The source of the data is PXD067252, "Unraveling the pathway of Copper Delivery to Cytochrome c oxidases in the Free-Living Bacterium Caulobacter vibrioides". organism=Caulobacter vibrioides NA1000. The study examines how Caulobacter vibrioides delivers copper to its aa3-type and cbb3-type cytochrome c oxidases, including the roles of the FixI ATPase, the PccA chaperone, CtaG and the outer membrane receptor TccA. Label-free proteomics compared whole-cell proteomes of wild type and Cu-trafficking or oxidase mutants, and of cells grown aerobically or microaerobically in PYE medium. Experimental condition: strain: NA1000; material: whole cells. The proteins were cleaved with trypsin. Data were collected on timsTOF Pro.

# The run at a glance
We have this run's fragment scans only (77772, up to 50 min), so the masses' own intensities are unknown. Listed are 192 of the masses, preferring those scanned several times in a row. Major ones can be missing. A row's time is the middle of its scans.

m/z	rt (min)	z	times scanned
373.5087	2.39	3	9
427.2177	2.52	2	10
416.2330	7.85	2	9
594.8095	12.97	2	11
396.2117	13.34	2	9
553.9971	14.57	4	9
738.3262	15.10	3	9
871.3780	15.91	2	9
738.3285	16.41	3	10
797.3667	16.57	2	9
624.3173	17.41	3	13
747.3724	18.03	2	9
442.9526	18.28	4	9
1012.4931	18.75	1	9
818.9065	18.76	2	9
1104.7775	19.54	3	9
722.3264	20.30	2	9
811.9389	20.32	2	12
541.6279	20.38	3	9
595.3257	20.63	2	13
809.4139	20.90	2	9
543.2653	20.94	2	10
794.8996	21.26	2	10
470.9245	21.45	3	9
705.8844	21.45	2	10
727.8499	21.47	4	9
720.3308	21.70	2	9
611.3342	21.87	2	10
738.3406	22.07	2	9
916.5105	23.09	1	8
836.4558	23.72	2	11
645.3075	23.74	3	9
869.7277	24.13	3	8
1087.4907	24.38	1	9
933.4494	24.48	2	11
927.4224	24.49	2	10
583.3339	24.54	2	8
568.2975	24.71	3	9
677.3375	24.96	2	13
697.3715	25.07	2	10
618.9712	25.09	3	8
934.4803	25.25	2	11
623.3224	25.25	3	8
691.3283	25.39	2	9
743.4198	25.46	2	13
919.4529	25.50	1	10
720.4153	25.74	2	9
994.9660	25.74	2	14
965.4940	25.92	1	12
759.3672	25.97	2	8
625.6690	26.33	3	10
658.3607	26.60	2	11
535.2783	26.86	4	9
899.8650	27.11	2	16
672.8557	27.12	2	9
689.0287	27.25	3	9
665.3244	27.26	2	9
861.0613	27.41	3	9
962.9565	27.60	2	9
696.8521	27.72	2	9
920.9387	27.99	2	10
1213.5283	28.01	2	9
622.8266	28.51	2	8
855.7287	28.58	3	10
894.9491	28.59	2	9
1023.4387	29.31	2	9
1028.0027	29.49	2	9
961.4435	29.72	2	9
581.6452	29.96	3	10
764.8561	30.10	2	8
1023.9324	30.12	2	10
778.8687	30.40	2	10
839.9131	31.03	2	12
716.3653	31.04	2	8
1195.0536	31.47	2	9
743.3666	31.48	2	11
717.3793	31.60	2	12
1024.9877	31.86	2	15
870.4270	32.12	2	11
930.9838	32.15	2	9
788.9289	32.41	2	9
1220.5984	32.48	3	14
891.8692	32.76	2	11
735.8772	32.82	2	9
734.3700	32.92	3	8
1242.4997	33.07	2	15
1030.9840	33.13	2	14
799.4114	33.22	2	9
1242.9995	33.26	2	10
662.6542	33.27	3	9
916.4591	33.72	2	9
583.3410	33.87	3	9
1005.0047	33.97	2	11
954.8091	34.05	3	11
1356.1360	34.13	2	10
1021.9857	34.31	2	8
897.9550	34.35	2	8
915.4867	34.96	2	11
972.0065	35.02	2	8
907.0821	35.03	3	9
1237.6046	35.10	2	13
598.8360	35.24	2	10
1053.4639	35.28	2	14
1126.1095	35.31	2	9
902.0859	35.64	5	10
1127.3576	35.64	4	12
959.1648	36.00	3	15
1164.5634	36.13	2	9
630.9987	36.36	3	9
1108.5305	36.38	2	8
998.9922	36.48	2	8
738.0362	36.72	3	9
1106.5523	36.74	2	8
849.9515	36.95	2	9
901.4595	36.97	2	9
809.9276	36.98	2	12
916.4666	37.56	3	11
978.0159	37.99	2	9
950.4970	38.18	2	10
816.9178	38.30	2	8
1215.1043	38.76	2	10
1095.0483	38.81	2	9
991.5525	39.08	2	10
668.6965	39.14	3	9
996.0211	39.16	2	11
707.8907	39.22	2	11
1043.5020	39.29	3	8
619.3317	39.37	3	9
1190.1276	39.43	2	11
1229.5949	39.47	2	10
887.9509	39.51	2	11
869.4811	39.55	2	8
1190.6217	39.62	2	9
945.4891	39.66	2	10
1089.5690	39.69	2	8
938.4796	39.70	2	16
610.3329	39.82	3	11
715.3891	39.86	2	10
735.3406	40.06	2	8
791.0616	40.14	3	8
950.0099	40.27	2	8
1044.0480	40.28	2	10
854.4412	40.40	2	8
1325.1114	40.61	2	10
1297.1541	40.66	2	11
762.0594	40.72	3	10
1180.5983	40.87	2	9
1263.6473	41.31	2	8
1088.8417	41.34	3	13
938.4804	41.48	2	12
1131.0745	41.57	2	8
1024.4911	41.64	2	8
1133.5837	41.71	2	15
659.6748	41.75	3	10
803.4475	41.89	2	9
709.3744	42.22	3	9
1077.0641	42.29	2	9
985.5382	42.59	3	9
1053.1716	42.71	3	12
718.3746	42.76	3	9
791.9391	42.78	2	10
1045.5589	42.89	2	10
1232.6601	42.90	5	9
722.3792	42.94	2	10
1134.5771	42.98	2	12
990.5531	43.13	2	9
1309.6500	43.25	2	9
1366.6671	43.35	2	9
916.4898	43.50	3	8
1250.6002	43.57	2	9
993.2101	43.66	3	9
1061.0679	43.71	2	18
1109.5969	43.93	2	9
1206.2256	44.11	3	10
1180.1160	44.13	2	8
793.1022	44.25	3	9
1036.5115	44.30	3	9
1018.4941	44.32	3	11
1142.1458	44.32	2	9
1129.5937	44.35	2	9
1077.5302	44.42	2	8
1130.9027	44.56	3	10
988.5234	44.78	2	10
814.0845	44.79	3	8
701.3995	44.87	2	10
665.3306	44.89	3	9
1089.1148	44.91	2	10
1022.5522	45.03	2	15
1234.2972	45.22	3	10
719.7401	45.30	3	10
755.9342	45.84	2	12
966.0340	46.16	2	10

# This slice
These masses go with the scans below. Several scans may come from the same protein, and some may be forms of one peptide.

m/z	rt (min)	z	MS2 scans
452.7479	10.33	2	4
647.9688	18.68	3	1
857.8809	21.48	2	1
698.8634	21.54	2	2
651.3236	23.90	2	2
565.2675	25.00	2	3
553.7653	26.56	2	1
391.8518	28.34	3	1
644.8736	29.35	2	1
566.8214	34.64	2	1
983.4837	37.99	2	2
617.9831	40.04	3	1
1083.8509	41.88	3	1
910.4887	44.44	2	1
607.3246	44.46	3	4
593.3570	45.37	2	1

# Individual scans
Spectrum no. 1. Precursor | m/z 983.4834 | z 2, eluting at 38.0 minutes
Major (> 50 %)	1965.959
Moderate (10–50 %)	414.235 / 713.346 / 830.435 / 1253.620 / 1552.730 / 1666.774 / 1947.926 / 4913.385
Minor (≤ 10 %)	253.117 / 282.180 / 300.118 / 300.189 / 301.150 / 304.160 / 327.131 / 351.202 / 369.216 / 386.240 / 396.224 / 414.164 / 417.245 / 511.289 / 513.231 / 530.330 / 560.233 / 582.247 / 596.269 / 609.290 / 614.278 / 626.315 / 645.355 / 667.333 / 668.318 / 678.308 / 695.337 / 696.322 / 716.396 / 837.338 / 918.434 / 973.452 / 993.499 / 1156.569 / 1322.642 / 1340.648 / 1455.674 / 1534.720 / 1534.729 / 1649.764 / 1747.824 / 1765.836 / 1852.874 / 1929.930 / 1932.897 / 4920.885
Peak assignments:
304.16 y(2)+
417.25 y(3)+
530.33 y(4)+
645.36 y(5)+
716.40 y(6)+
830.44 y(7)+
993.50 y(8)+
1156.57 y(9)+
1253.62 y(10)+
1340.65 y(11)+
1455.67 y(12)+
1552.73 y(13)+
1666.77 y(14)+
1765.84 y(15)+
1852.87 y(16)+
300.19 b(3)+
414.24 b(4)+
511.29 b(5)+
626.32 b(6)+
713.35 b(7)+
973.45 b(9)+
1322.64 y(11)-H2O+
1534.72 y(13)-H2O+
1747.82 y(15)-H2O+
918.43 y(16)-NH3++
282.18 b(3)-H2O+
396.22 b(4)-H2O+
609.29 b(6)-NH3+
695.34 b(7)-H2O+
696.32 b(7)-NH3+
386.24 a(4)+
1965.96 precursor+
300.12 internal PDS
301.15 internal SVN
327.13 internal NPD
414.16 internal NPDS
560.23 internal PDSPY
Likeliest peptide: LSVNPDSPYYNADLLER
Confidence: 0.99
Source protein: Glutathione peroxidase (CCNA_02273, A0A0H3CBN3)

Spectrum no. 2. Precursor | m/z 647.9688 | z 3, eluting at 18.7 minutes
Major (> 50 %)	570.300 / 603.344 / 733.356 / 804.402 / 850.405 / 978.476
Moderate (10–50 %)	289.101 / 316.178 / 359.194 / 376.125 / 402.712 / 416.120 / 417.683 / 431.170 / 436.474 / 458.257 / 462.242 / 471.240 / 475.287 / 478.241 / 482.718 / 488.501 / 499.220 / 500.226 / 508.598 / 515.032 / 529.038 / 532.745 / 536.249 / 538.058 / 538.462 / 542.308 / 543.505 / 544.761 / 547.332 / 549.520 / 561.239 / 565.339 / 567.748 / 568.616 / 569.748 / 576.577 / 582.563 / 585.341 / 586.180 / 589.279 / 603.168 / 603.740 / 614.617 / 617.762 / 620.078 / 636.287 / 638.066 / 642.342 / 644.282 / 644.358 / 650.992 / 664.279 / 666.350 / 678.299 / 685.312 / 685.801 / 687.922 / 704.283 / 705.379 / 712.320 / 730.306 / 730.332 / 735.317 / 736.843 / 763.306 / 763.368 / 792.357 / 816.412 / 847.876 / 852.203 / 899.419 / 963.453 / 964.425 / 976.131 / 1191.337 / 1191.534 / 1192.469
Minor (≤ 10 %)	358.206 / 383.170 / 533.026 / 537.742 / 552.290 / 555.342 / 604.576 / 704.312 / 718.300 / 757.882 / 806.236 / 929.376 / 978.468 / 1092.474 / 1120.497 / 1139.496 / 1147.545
Peak assignments:
475.29 y(4)+
603.34 y(6)+
763.37 y(7)+
850.41 y(8)+
978.47 y(9)+
569.75 y(10)++
471.24 b(5)+
570.30 b(6)+
733.36 b(7)+
804.40 b(8)+
964.43 b(9)+
482.72 b(9)++
1092.47 b(10)+
847.88 b(16)++
358.21 y(3)-H2O+
359.19 y(3)-NH3+
458.26 y(4)-NH3+
585.34 y(6)-H2O+
1120.50 y(10)-H2O+
561.24 y(10)-NH3++
1191.53 y(11)-H2O+
678.30 y(12)-NH3++
383.17 b(4)-NH3+
552.29 b(6)-H2O+
537.74 b(10)-H2O++
376.13 internal C(cam)QS
Likeliest peptide: ARDGAVYAC(cam)QSC(cam)GAVQTK
Confidence: 0.99
Source protein: DNA repair protein RadA (radA, A0A0H3C7A4)

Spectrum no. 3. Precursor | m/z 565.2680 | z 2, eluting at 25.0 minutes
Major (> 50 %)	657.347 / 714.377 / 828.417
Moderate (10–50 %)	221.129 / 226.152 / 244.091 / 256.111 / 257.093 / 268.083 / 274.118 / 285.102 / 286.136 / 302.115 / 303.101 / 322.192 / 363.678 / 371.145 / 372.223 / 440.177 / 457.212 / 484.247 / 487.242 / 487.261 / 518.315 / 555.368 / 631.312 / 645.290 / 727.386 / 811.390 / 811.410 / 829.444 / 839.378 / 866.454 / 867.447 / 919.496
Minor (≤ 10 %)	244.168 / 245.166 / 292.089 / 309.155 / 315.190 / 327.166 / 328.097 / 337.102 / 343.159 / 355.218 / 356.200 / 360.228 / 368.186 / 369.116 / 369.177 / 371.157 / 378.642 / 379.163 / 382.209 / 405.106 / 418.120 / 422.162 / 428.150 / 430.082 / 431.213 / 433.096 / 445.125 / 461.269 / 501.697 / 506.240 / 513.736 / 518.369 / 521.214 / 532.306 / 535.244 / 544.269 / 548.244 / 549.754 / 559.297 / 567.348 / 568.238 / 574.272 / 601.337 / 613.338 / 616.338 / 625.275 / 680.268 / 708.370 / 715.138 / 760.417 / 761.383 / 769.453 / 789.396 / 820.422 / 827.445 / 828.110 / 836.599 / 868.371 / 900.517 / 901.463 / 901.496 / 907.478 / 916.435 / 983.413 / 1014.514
Peak assignments:
244.17 y(2)+
372.22 y(3)+
487.24 y(4)+
657.35 y(6)+
714.38 y(7)+
828.42 y(8)+
1014.51 y(9)+
302.12 b(2)+
983.41 b(9)+
226.15 y(2)-H2O+
811.39 y(8)-NH3+
625.28 b(6)-H2O+
868.37 b(8)-H2O+
274.12 a(2)+
343.16 internal GGID
Likeliest peptide: DWNGGIDQPK
Confidence: 0.99
Source protein: DUF3089 domain-containing protein (CCNA_01500, A0A0H3C6S2)

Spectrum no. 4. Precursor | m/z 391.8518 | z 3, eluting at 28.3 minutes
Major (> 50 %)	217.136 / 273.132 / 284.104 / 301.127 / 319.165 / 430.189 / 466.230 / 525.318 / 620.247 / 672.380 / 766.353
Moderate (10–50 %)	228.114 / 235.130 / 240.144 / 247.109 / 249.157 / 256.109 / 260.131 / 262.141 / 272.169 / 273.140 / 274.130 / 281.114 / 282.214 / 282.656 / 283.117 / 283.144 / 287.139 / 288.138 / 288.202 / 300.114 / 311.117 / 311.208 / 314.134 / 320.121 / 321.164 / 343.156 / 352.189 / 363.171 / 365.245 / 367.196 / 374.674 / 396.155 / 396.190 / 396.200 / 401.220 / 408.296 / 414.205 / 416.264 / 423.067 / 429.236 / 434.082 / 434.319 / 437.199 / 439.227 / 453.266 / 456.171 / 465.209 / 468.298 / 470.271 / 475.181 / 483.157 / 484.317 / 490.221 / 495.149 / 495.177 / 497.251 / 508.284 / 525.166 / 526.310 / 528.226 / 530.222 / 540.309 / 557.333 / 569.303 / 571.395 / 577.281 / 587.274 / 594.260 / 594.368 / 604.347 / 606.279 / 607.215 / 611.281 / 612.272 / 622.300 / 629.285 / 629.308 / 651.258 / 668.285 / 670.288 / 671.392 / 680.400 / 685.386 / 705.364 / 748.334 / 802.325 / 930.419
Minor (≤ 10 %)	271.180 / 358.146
Peak assignments:
262.14 y(2)+
319.17 y(3)+
466.23 y(4)+
629.29 y(5)+
766.35 y(6)+
465.21 y(7)++
273.13 b(4)++
611.28 y(5)-H2O+
612.27 y(5)-NH3+
748.33 y(6)-H2O+
374.67 y(6)-H2O++
217.14 a(2)+
587.27 precursor++
577.28 internal LYHY
Likeliest peptide: MLYHYFGDK
Confidence: 0.99
Source protein: TetR-family transcriptional regulator (CCNA_02691, A0A0H3CAH4)

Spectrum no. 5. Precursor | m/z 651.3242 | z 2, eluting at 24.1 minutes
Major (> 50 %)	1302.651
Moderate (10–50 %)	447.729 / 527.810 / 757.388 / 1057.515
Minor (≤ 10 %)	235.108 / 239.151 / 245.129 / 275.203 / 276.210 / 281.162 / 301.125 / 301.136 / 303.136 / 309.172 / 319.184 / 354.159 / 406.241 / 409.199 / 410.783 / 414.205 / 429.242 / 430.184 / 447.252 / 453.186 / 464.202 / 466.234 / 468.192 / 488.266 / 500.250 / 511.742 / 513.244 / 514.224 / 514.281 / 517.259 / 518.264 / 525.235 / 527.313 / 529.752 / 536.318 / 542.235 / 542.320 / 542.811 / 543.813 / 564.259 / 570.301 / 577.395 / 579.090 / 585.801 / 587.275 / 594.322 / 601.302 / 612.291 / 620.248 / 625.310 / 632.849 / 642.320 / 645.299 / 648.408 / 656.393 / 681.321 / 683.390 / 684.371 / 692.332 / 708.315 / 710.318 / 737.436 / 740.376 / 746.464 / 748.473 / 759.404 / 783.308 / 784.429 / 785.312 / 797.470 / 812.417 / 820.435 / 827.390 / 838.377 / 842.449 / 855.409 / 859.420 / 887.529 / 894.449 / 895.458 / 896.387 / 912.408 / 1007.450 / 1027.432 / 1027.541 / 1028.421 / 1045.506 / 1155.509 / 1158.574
Relative to scan 4, this peptide measures about 128.10 Da heavier. Moved by the same mass: scan 4's y(4)+ to 594.32 (y(5)+ here), y(5)+ to 757.39 (y(6)+ here), y(6)+ to 894.45 (y(7)+ here).
Peak assignments:
275.20 y(2)+
447.25 y(4)+
594.32 y(5)+
757.39 y(6)+
894.45 y(7)+
447.73 y(7)++
1057.52 y(8)+
585.80 y(9)++
245.13 b(2)+
708.32 b(5)+
912.41 b(7)+
1027.43 b(8)+
514.22 b(8)++
1155.51 b(9)+
429.24 y(4)-H2O+
740.38 y(6)-NH3+
642.32 precursor-H2O++
Likeliest peptide: MLYHYFGDKK
Confidence: 0.99
Source protein: TetR-family transcriptional regulator (CCNA_02691, A0A0H3CAH4)

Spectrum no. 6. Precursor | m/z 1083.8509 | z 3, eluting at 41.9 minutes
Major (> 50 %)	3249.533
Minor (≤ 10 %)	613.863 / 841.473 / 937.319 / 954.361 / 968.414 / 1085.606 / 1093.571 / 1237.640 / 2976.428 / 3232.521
Peak assignments:
841.47 y(9)+
613.86 y(13)++
2976.43 y(28)+
937.32 b(8)+
3249.53 precursor+
Likeliest peptide: WSGQC(cam)SAC(cam)QSWNTLVEEVSAKPPGALSATK
Confidence: 0.60
Close rivals: anything else [0.40]
Source protein: DNA repair protein RadA (radA, A0A0H3C7A4), if the peptide is right

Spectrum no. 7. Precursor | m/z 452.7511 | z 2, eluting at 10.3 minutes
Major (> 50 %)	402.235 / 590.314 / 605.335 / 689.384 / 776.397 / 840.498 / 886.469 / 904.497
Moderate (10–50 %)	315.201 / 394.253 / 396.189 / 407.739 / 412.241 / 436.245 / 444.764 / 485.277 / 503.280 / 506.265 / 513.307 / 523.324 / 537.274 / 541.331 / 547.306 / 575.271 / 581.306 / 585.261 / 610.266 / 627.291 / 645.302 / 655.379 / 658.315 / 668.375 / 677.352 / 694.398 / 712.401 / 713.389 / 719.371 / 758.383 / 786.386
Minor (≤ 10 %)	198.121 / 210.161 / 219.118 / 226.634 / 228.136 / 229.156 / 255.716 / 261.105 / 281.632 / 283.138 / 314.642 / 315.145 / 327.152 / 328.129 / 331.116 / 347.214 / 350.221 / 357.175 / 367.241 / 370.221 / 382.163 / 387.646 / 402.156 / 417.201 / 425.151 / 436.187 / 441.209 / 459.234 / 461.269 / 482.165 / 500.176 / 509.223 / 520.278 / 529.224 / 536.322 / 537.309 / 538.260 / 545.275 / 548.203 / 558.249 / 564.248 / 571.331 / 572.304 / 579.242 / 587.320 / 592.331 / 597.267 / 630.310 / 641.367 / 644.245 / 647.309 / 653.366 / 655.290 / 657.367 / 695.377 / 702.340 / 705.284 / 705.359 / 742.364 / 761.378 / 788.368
Peak assignments:
605.34 y(5)+
719.37 y(6)+
776.40 y(7)+
645.30 b(6)+
758.38 b(7)+
541.33 y(5)-CH4SO+
587.32 y(5)-H2O+
655.38 y(6)-CH4SO+
702.34 y(6)-NH3+
712.40 y(7)-CH4SO+
283.14 b(3)-NH3+
581.31 b(6)-CH4SO+
627.29 b(6)-H2O+
314.64 b(6)-NH3++
904.50 precursor+
Likeliest peptide: KGNPM(ox)TIK
Confidence: 0.99
Source protein: Glutathione peroxidase (CCNA_02273, A0A0H3CBN3)
Likely interfering peptide: SKVSTPASK [z=2] - b(3)+ 315.20, b(4)+ 402.24, b(5)+ 503.28, y(6)+ 590.31, y(7)+ 689.38

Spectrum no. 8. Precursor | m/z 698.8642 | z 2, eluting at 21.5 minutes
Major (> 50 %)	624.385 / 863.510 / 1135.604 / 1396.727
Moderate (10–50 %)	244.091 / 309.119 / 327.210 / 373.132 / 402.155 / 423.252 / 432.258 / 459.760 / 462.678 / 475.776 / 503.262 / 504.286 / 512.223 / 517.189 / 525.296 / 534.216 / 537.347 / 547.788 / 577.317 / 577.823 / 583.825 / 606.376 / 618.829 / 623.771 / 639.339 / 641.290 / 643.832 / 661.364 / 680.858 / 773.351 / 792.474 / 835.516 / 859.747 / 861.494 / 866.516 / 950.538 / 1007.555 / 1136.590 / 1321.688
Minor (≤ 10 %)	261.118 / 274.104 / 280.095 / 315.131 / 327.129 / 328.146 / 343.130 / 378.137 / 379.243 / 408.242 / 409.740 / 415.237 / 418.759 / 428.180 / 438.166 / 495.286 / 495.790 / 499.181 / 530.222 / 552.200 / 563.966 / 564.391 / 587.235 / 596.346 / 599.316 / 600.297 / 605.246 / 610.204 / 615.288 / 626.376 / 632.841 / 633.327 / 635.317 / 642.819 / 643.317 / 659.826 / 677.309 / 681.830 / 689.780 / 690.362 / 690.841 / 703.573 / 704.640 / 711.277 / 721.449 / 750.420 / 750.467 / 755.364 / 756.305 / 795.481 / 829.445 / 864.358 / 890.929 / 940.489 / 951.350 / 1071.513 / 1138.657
Peak assignments:
261.12 y(3)+
534.22 y(6)+
605.25 y(7)+
773.35 y(9)+
327.21 b(3)+
537.35 b(5)+
624.39 b(6)+
721.45 b(7)+
792.47 b(8)+
863.51 b(9)+
432.26 b(9)++
950.54 b(10)+
475.78 b(10)++
1007.56 b(11)+
504.29 b(11)++
1136.59 b(12)+
632.84 b(13)++
1321.69 b(14)+
244.09 y(3)-NH3+
373.13 y(4)-NH3+
517.19 y(6)-NH3+
587.24 y(7)-H2O+
756.31 y(9)-NH3+
633.33 y(14)-H2O++
606.38 b(6)-H2O+
423.25 b(9)-H2O++
495.29 b(11)-H2O++
835.52 a(9)+
690.36 precursor-NH3++
1396.73 precursor+
274.10 internal SGE
315.13 internal GEQ
495.79 b(11)-H2O++ isotope
Likeliest peptide: IGRPLSPAASGEQGG
Confidence: 0.99
Source protein: DUF3089 domain-containing protein (CCNA_01500, A0A0H3C6S2)

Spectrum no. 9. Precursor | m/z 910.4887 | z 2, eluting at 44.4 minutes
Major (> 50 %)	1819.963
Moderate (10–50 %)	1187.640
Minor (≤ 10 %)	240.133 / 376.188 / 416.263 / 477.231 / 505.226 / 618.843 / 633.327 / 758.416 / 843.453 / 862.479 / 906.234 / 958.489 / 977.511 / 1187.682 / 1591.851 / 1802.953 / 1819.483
Peak assignments:
416.26 y(3)+
862.48 y(7)+
977.51 y(8)+
1187.64 y(10)+
1591.85 y(13)+
376.19 b(3)+
505.23 b(4)+
633.33 b(5)+
843.45 b(7)+
958.49 b(8)+
1819.96 precursor+
Likeliest peptide: IDFEKPLDGFLELQR
Confidence: 0.99
Source protein: TetR-family transcriptional regulator (CCNA_02691, A0A0H3CAH4)

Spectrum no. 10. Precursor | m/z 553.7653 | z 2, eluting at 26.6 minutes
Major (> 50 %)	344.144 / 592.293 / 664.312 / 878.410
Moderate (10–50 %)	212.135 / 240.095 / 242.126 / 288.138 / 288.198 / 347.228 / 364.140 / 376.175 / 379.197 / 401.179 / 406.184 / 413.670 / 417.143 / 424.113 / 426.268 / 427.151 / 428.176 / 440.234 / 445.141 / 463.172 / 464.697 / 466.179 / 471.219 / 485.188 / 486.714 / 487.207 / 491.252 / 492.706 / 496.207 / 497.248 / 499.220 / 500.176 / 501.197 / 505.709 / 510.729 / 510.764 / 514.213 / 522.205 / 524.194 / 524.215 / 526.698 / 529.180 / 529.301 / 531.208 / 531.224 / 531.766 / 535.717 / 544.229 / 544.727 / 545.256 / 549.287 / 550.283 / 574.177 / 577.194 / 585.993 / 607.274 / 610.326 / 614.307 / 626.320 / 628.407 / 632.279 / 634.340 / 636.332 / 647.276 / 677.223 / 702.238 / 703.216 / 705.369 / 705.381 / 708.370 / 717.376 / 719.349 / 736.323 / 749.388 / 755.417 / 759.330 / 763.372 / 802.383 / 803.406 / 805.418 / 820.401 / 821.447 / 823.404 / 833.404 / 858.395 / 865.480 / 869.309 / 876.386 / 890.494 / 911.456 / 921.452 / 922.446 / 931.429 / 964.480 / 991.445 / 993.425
Peak assignments:
549.29 y(4)+
664.31 y(5)+
763.37 y(6)+
878.41 y(7)+
993.43 y(8)+
344.14 b(3)+
647.28 y(5)-NH3+
545.26 precursor-NH3++
Likeliest peptide: LDDVDLTC(cam)R
Confidence: 0.90
Source protein: Alpha/beta hydrolase family protein (CCNA_03197, A0A0H3CCI3)

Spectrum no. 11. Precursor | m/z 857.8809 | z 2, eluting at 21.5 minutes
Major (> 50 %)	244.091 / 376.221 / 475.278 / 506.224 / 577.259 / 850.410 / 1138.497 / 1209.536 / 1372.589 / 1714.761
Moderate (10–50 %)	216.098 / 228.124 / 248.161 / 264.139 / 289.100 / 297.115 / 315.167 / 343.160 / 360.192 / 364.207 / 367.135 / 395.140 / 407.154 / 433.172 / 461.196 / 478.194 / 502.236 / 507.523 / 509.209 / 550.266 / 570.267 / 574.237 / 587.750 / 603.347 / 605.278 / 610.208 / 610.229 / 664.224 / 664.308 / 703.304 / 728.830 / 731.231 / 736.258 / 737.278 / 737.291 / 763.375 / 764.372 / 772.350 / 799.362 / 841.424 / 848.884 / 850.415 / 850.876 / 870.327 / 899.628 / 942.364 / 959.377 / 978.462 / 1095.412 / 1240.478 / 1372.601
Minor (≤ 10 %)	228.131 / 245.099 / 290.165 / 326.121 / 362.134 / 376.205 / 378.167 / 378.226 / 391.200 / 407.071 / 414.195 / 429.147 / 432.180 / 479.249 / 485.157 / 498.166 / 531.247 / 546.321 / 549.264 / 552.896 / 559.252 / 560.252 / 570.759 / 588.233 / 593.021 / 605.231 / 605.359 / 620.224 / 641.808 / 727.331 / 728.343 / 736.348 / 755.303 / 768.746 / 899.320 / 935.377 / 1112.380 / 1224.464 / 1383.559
Relative to scan 2, this peptide measures about 227.14 Da lighter. The peaks in common include scan 2's y(4)+, y(6)+, y(7)+, y(8)+ and y(9)+. Shifted by that mass: that scan's b(6)+ to 343.16 (b(4)+ here), b(7)+ to 506.22 (b(5)+ here), b(8)+ to 577.26 (b(6)+ here), b(9)+ to 737.29 (b(7)+ here).
Peak assignments:
248.16 y(2)+
376.22 y(3)+
475.28 y(4)+
546.32 y(5)+
603.35 y(6)+
763.38 y(7)+
850.41 y(8)+
978.46 y(9)+
1138.50 y(10)+
1209.54 y(11)+
605.28 y(11)++
1372.60 y(12)+
736.35 y(13)++
244.09 b(3)+
343.16 b(4)+
506.22 b(5)+
577.26 b(6)+
737.29 b(7)+
1240.48 b(12)+
727.33 y(13)-H2O++
559.25 b(6)-H2O+
216.10 a(3)+
315.17 a(4)+
549.26 a(6)+
848.88 precursor-H2O++
1714.76 precursor+
391.20 internal GAVY
395.14 internal YAC(cam)
Likeliest peptide: DGAVYAC(cam)QSC(cam)GAVQTK
Confidence: 0.99
Source protein: DNA repair protein RadA (radA, A0A0H3C7A4)

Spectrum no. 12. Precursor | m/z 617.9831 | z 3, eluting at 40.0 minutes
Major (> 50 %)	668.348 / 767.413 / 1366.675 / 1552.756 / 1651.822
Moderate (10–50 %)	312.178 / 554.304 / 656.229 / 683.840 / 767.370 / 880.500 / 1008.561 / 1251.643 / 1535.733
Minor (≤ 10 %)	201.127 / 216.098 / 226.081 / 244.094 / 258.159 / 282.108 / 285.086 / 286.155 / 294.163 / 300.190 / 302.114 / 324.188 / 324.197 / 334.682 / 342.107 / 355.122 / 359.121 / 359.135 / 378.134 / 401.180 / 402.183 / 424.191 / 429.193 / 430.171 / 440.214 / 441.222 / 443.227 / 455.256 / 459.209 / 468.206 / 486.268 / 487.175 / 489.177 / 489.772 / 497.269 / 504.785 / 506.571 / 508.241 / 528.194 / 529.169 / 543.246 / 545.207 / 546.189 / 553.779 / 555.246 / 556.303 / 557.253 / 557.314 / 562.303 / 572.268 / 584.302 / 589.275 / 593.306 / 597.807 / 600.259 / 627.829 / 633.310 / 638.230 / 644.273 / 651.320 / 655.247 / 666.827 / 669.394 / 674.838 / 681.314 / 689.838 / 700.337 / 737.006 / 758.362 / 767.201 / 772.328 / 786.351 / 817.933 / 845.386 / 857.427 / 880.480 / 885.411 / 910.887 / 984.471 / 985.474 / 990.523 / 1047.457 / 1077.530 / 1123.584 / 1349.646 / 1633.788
Peak assignments:
312.18 y(2)+
441.22 y(3)+
554.30 y(4)+
668.35 y(5)+
334.68 y(5)++
767.41 y(6)+
880.50 y(7)+
1008.56 y(8)+
504.79 y(8)++
1123.58 y(9)+
562.30 y(9)++
597.81 y(10)++
1251.64 y(11)+
1366.68 y(12)+
683.84 y(12)++
1552.76 y(13)+
1651.82 y(14)+
201.13 b(2)+
300.19 b(3)+
486.27 b(4)+
424.19 y(3)-NH3+
651.32 y(5)-NH3+
553.78 y(9)-NH3++
1349.65 y(12)-NH3+
674.84 y(12)-H2O++
1535.73 y(13)-NH3+
1633.79 y(14)-H2O+
216.10 internal DQ-CO
244.09 internal DQ
258.16 internal VW-CO
286.16 internal VW
302.11 internal WD
359.12 internal DGAD
359.14 internal WDG
401.18 internal VWD
430.17 internal WDGA
Likeliest peptide: SLVWDGADQLVNLEHR
Confidence: 0.99
Source protein: DUF3089 domain-containing protein (CCNA_01500, A0A0H3C6S2)

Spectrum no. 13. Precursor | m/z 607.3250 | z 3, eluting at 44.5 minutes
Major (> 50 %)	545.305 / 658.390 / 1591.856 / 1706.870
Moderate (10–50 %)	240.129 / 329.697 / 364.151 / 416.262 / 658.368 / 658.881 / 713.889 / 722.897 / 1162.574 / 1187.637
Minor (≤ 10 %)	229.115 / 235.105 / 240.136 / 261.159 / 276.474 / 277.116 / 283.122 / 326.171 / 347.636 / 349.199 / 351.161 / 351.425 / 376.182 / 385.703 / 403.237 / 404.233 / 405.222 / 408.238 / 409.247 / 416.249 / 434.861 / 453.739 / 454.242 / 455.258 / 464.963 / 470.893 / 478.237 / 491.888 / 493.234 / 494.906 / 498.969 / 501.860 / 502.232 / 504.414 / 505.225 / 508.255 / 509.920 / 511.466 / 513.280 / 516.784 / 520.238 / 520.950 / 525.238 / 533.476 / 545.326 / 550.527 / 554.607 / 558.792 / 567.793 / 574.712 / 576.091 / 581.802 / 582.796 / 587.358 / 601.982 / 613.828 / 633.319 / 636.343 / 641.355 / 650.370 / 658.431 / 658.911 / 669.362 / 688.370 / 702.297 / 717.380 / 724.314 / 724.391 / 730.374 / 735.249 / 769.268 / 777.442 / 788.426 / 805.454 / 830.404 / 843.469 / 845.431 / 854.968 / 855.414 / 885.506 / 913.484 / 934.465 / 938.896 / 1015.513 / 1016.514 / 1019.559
The same neutral mass as scan 9, at another charge and at about the same time. Shared peaks include scan 9's b(3)+, b(4)+, b(5)+, b(7)+, y(3)+, y(10)+ and y(13)+.
Peak assignments:
416.26 y(3)+
545.31 y(4)+
658.39 y(5)+
329.70 y(5)++
805.45 y(6)+
403.24 y(6)++
1187.64 y(10)+
658.37 y(11)++
722.90 y(12)++
1591.86 y(13)+
1706.87 y(14)+
229.12 b(2)+
376.18 b(3)+
505.23 b(4)+
633.32 b(5)+
730.37 b(6)+
843.47 b(7)+
1015.51 b(9)+
508.26 b(9)++
1162.57 b(10)+
581.80 b(10)++
641.36 y(5)-NH3+
788.43 y(6)-NH3+
713.89 y(12)-H2O++
845.43 y(14)-NH3++
261.16 internal FL
277.12 internal FE
326.17 internal PLD
520.24 internal DFEK
1016.51 b(9)+ isotope
Likeliest peptide: IDFEKPLDGFLELQR
Confidence: 0.99
Source protein: TetR-family transcriptional regulator (CCNA_02691, A0A0H3CAH4)

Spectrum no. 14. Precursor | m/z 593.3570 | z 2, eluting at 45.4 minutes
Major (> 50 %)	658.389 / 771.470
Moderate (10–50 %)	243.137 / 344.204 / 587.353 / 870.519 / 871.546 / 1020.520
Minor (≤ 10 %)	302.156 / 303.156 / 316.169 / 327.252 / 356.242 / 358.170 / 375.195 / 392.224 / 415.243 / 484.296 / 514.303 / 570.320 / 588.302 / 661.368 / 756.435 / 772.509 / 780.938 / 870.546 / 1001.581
Peak assignments:
375.20 y(3)+
587.35 y(5)+
658.39 y(6)+
771.47 y(7)+
870.55 y(8)+
1001.58 y(9)+
316.17 b(3)+
415.24 b(4)+
358.17 y(3)-NH3+
570.32 y(5)-NH3+
302.16 internal AMV
Likeliest peptide: LAMVLAVLEAR
Confidence: 0.99
Source protein: DNA repair protein RadA (radA, A0A0H3C7A4)

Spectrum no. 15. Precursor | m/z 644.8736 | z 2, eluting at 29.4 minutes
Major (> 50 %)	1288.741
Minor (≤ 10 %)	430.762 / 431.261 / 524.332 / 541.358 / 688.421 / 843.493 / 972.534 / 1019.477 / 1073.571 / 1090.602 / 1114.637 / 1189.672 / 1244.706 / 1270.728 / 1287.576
Peak assignments:
541.36 y(4)+
688.42 y(5)+
430.76 y(7)++
1090.60 y(9)+
1189.67 y(10)+
1114.64 b(10)+
524.33 y(4)-NH3+
843.49 y(7)-NH3+
972.53 y(8)-NH3+
1073.57 y(9)-NH3+
1288.74 precursor+
Likeliest peptide: VVTETAFPLRR
Confidence: 0.99
Source protein: TetR-family transcriptional regulator (CCNA_02691, A0A0H3CAH4)

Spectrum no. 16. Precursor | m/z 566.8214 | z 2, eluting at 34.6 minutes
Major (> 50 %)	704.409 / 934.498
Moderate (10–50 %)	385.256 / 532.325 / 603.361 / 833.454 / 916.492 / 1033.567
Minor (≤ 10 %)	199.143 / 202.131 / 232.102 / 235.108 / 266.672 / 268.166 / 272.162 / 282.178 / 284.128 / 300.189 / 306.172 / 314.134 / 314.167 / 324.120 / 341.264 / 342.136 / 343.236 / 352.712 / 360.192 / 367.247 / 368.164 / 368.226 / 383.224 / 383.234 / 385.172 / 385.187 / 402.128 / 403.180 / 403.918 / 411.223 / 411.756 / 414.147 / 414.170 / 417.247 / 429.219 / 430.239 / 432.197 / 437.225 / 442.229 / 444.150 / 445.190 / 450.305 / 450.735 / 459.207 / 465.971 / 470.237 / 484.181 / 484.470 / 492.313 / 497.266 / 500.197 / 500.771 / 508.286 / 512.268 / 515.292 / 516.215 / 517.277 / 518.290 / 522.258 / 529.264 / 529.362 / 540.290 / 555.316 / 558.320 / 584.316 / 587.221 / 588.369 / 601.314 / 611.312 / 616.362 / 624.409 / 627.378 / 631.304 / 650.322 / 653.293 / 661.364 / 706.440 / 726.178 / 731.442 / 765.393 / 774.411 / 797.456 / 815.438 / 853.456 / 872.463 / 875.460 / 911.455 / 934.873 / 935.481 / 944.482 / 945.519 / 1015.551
Against scan 15, this peptide measures about 156.10 Da lighter. Moved by the same mass, divided by the ion's charge: that scan's y(4)+ to 385.26 (y(3)+ here), y(5)+ to 532.33 (y(4)+ here), y(7)++ to 352.71 (y(6)++ here), y(9)+ to 934.50 (y(8)+ here), y(10)+ to 1033.57 (y(9)+ here).
Peak assignments:
385.26 y(3)+
532.33 y(4)+
603.36 y(5)+
704.41 y(6)+
352.71 y(6)++
833.45 y(7)+
934.50 y(8)+
1033.57 y(9)+
199.14 b(2)+
300.19 b(3)+
601.31 b(6)+
367.25 y(3)-H2O+
368.23 y(3)-NH3+
515.29 y(4)-NH3+
815.44 y(7)-H2O+
916.49 y(8)-H2O+
1015.55 y(9)-H2O+
508.29 y(9)-H2O++
282.18 b(3)-H2O+
411.22 b(4)-H2O+
512.27 b(5)-H2O+
403.18 internal TETA
Likeliest peptide: VVTETAFPLR
Confidence: 0.99
Source protein: TetR-family transcriptional regulator (CCNA_02691, A0A0H3CAH4)

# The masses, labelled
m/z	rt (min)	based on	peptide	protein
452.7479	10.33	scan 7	KGNPM(ox)TIK	Glutathione peroxidase (A0A0H3CBN3)
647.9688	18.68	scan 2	ARDGAVYAC(cam)QSC(cam)GAVQTK	radA
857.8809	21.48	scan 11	DGAVYAC(cam)QSC(cam)GAVQTK	radA
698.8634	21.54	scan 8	IGRPLSPAASGEQGG	DUF3089 domain-containing protein (A0A0H3C6S2)
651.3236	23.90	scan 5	MLYHYFGDKK	TetR-family transcriptional regulator (A0A0H3CAH4)
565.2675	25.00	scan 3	DWNGGIDQPK	DUF3089 domain-containing protein (A0A0H3C6S2)
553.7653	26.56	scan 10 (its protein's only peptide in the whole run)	LDDVDLTC(cam)R	Alpha/beta hydrolase family protein (A0A0H3CCI3) (rests on one peptide)
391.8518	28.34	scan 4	MLYHYFGDK	TetR-family transcriptional regulator (A0A0H3CAH4)
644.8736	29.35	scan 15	VVTETAFPLRR	TetR-family transcriptional regulator (A0A0H3CAH4)
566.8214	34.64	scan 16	VVTETAFPLR	TetR-family transcriptional regulator (A0A0H3CAH4)
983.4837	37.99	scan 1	LSVNPDSPYYNADLLER	Glutathione peroxidase (A0A0H3CBN3)
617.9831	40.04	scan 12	SLVWDGADQLVNLEHR	DUF3089 domain-containing protein (A0A0H3C6S2)
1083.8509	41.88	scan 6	WSGQC(cam)SAC(cam)QSWNTLVEEVSAKPPGALSATK (uncertain)	radA, if the peptide is right
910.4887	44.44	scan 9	IDFEKPLDGFLELQR	TetR-family transcriptional regulator (A0A0H3CAH4)
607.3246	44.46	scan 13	IDFEKPLDGFLELQR	TetR-family transcriptional regulator (A0A0H3CAH4)
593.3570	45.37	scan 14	LAMVLAVLEAR	radA

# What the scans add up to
- Scans 1 and 7: 2 peptides of Glutathione peroxidase (CCNA_02273, A0A0H3CBN3). These scans cover residues 9-25 and 60-67 of its 82 residues.
- Scans 2, 11 and 14: 3 peptides of DNA repair protein RadA (radA, A0A0H3C7A4). These scans cover residues 2-19 and 333-343 of its 460 residues. Scan 6 may belong here too.
- Scans 3, 8 and 12: 3 peptides of DUF3089 domain-containing protein (CCNA_01500, A0A0H3C6S2). These scans cover residues 94-103, 258-273 and 370-384 of its 384 residues.
- Scans 4, 5, 9, 13, 15 and 16: 5 peptides of TetR-family transcriptional regulator (CCNA_02691, A0A0H3CAH4). These scans cover residues 64-73, 96-110 and 142-152 of its 230 residues.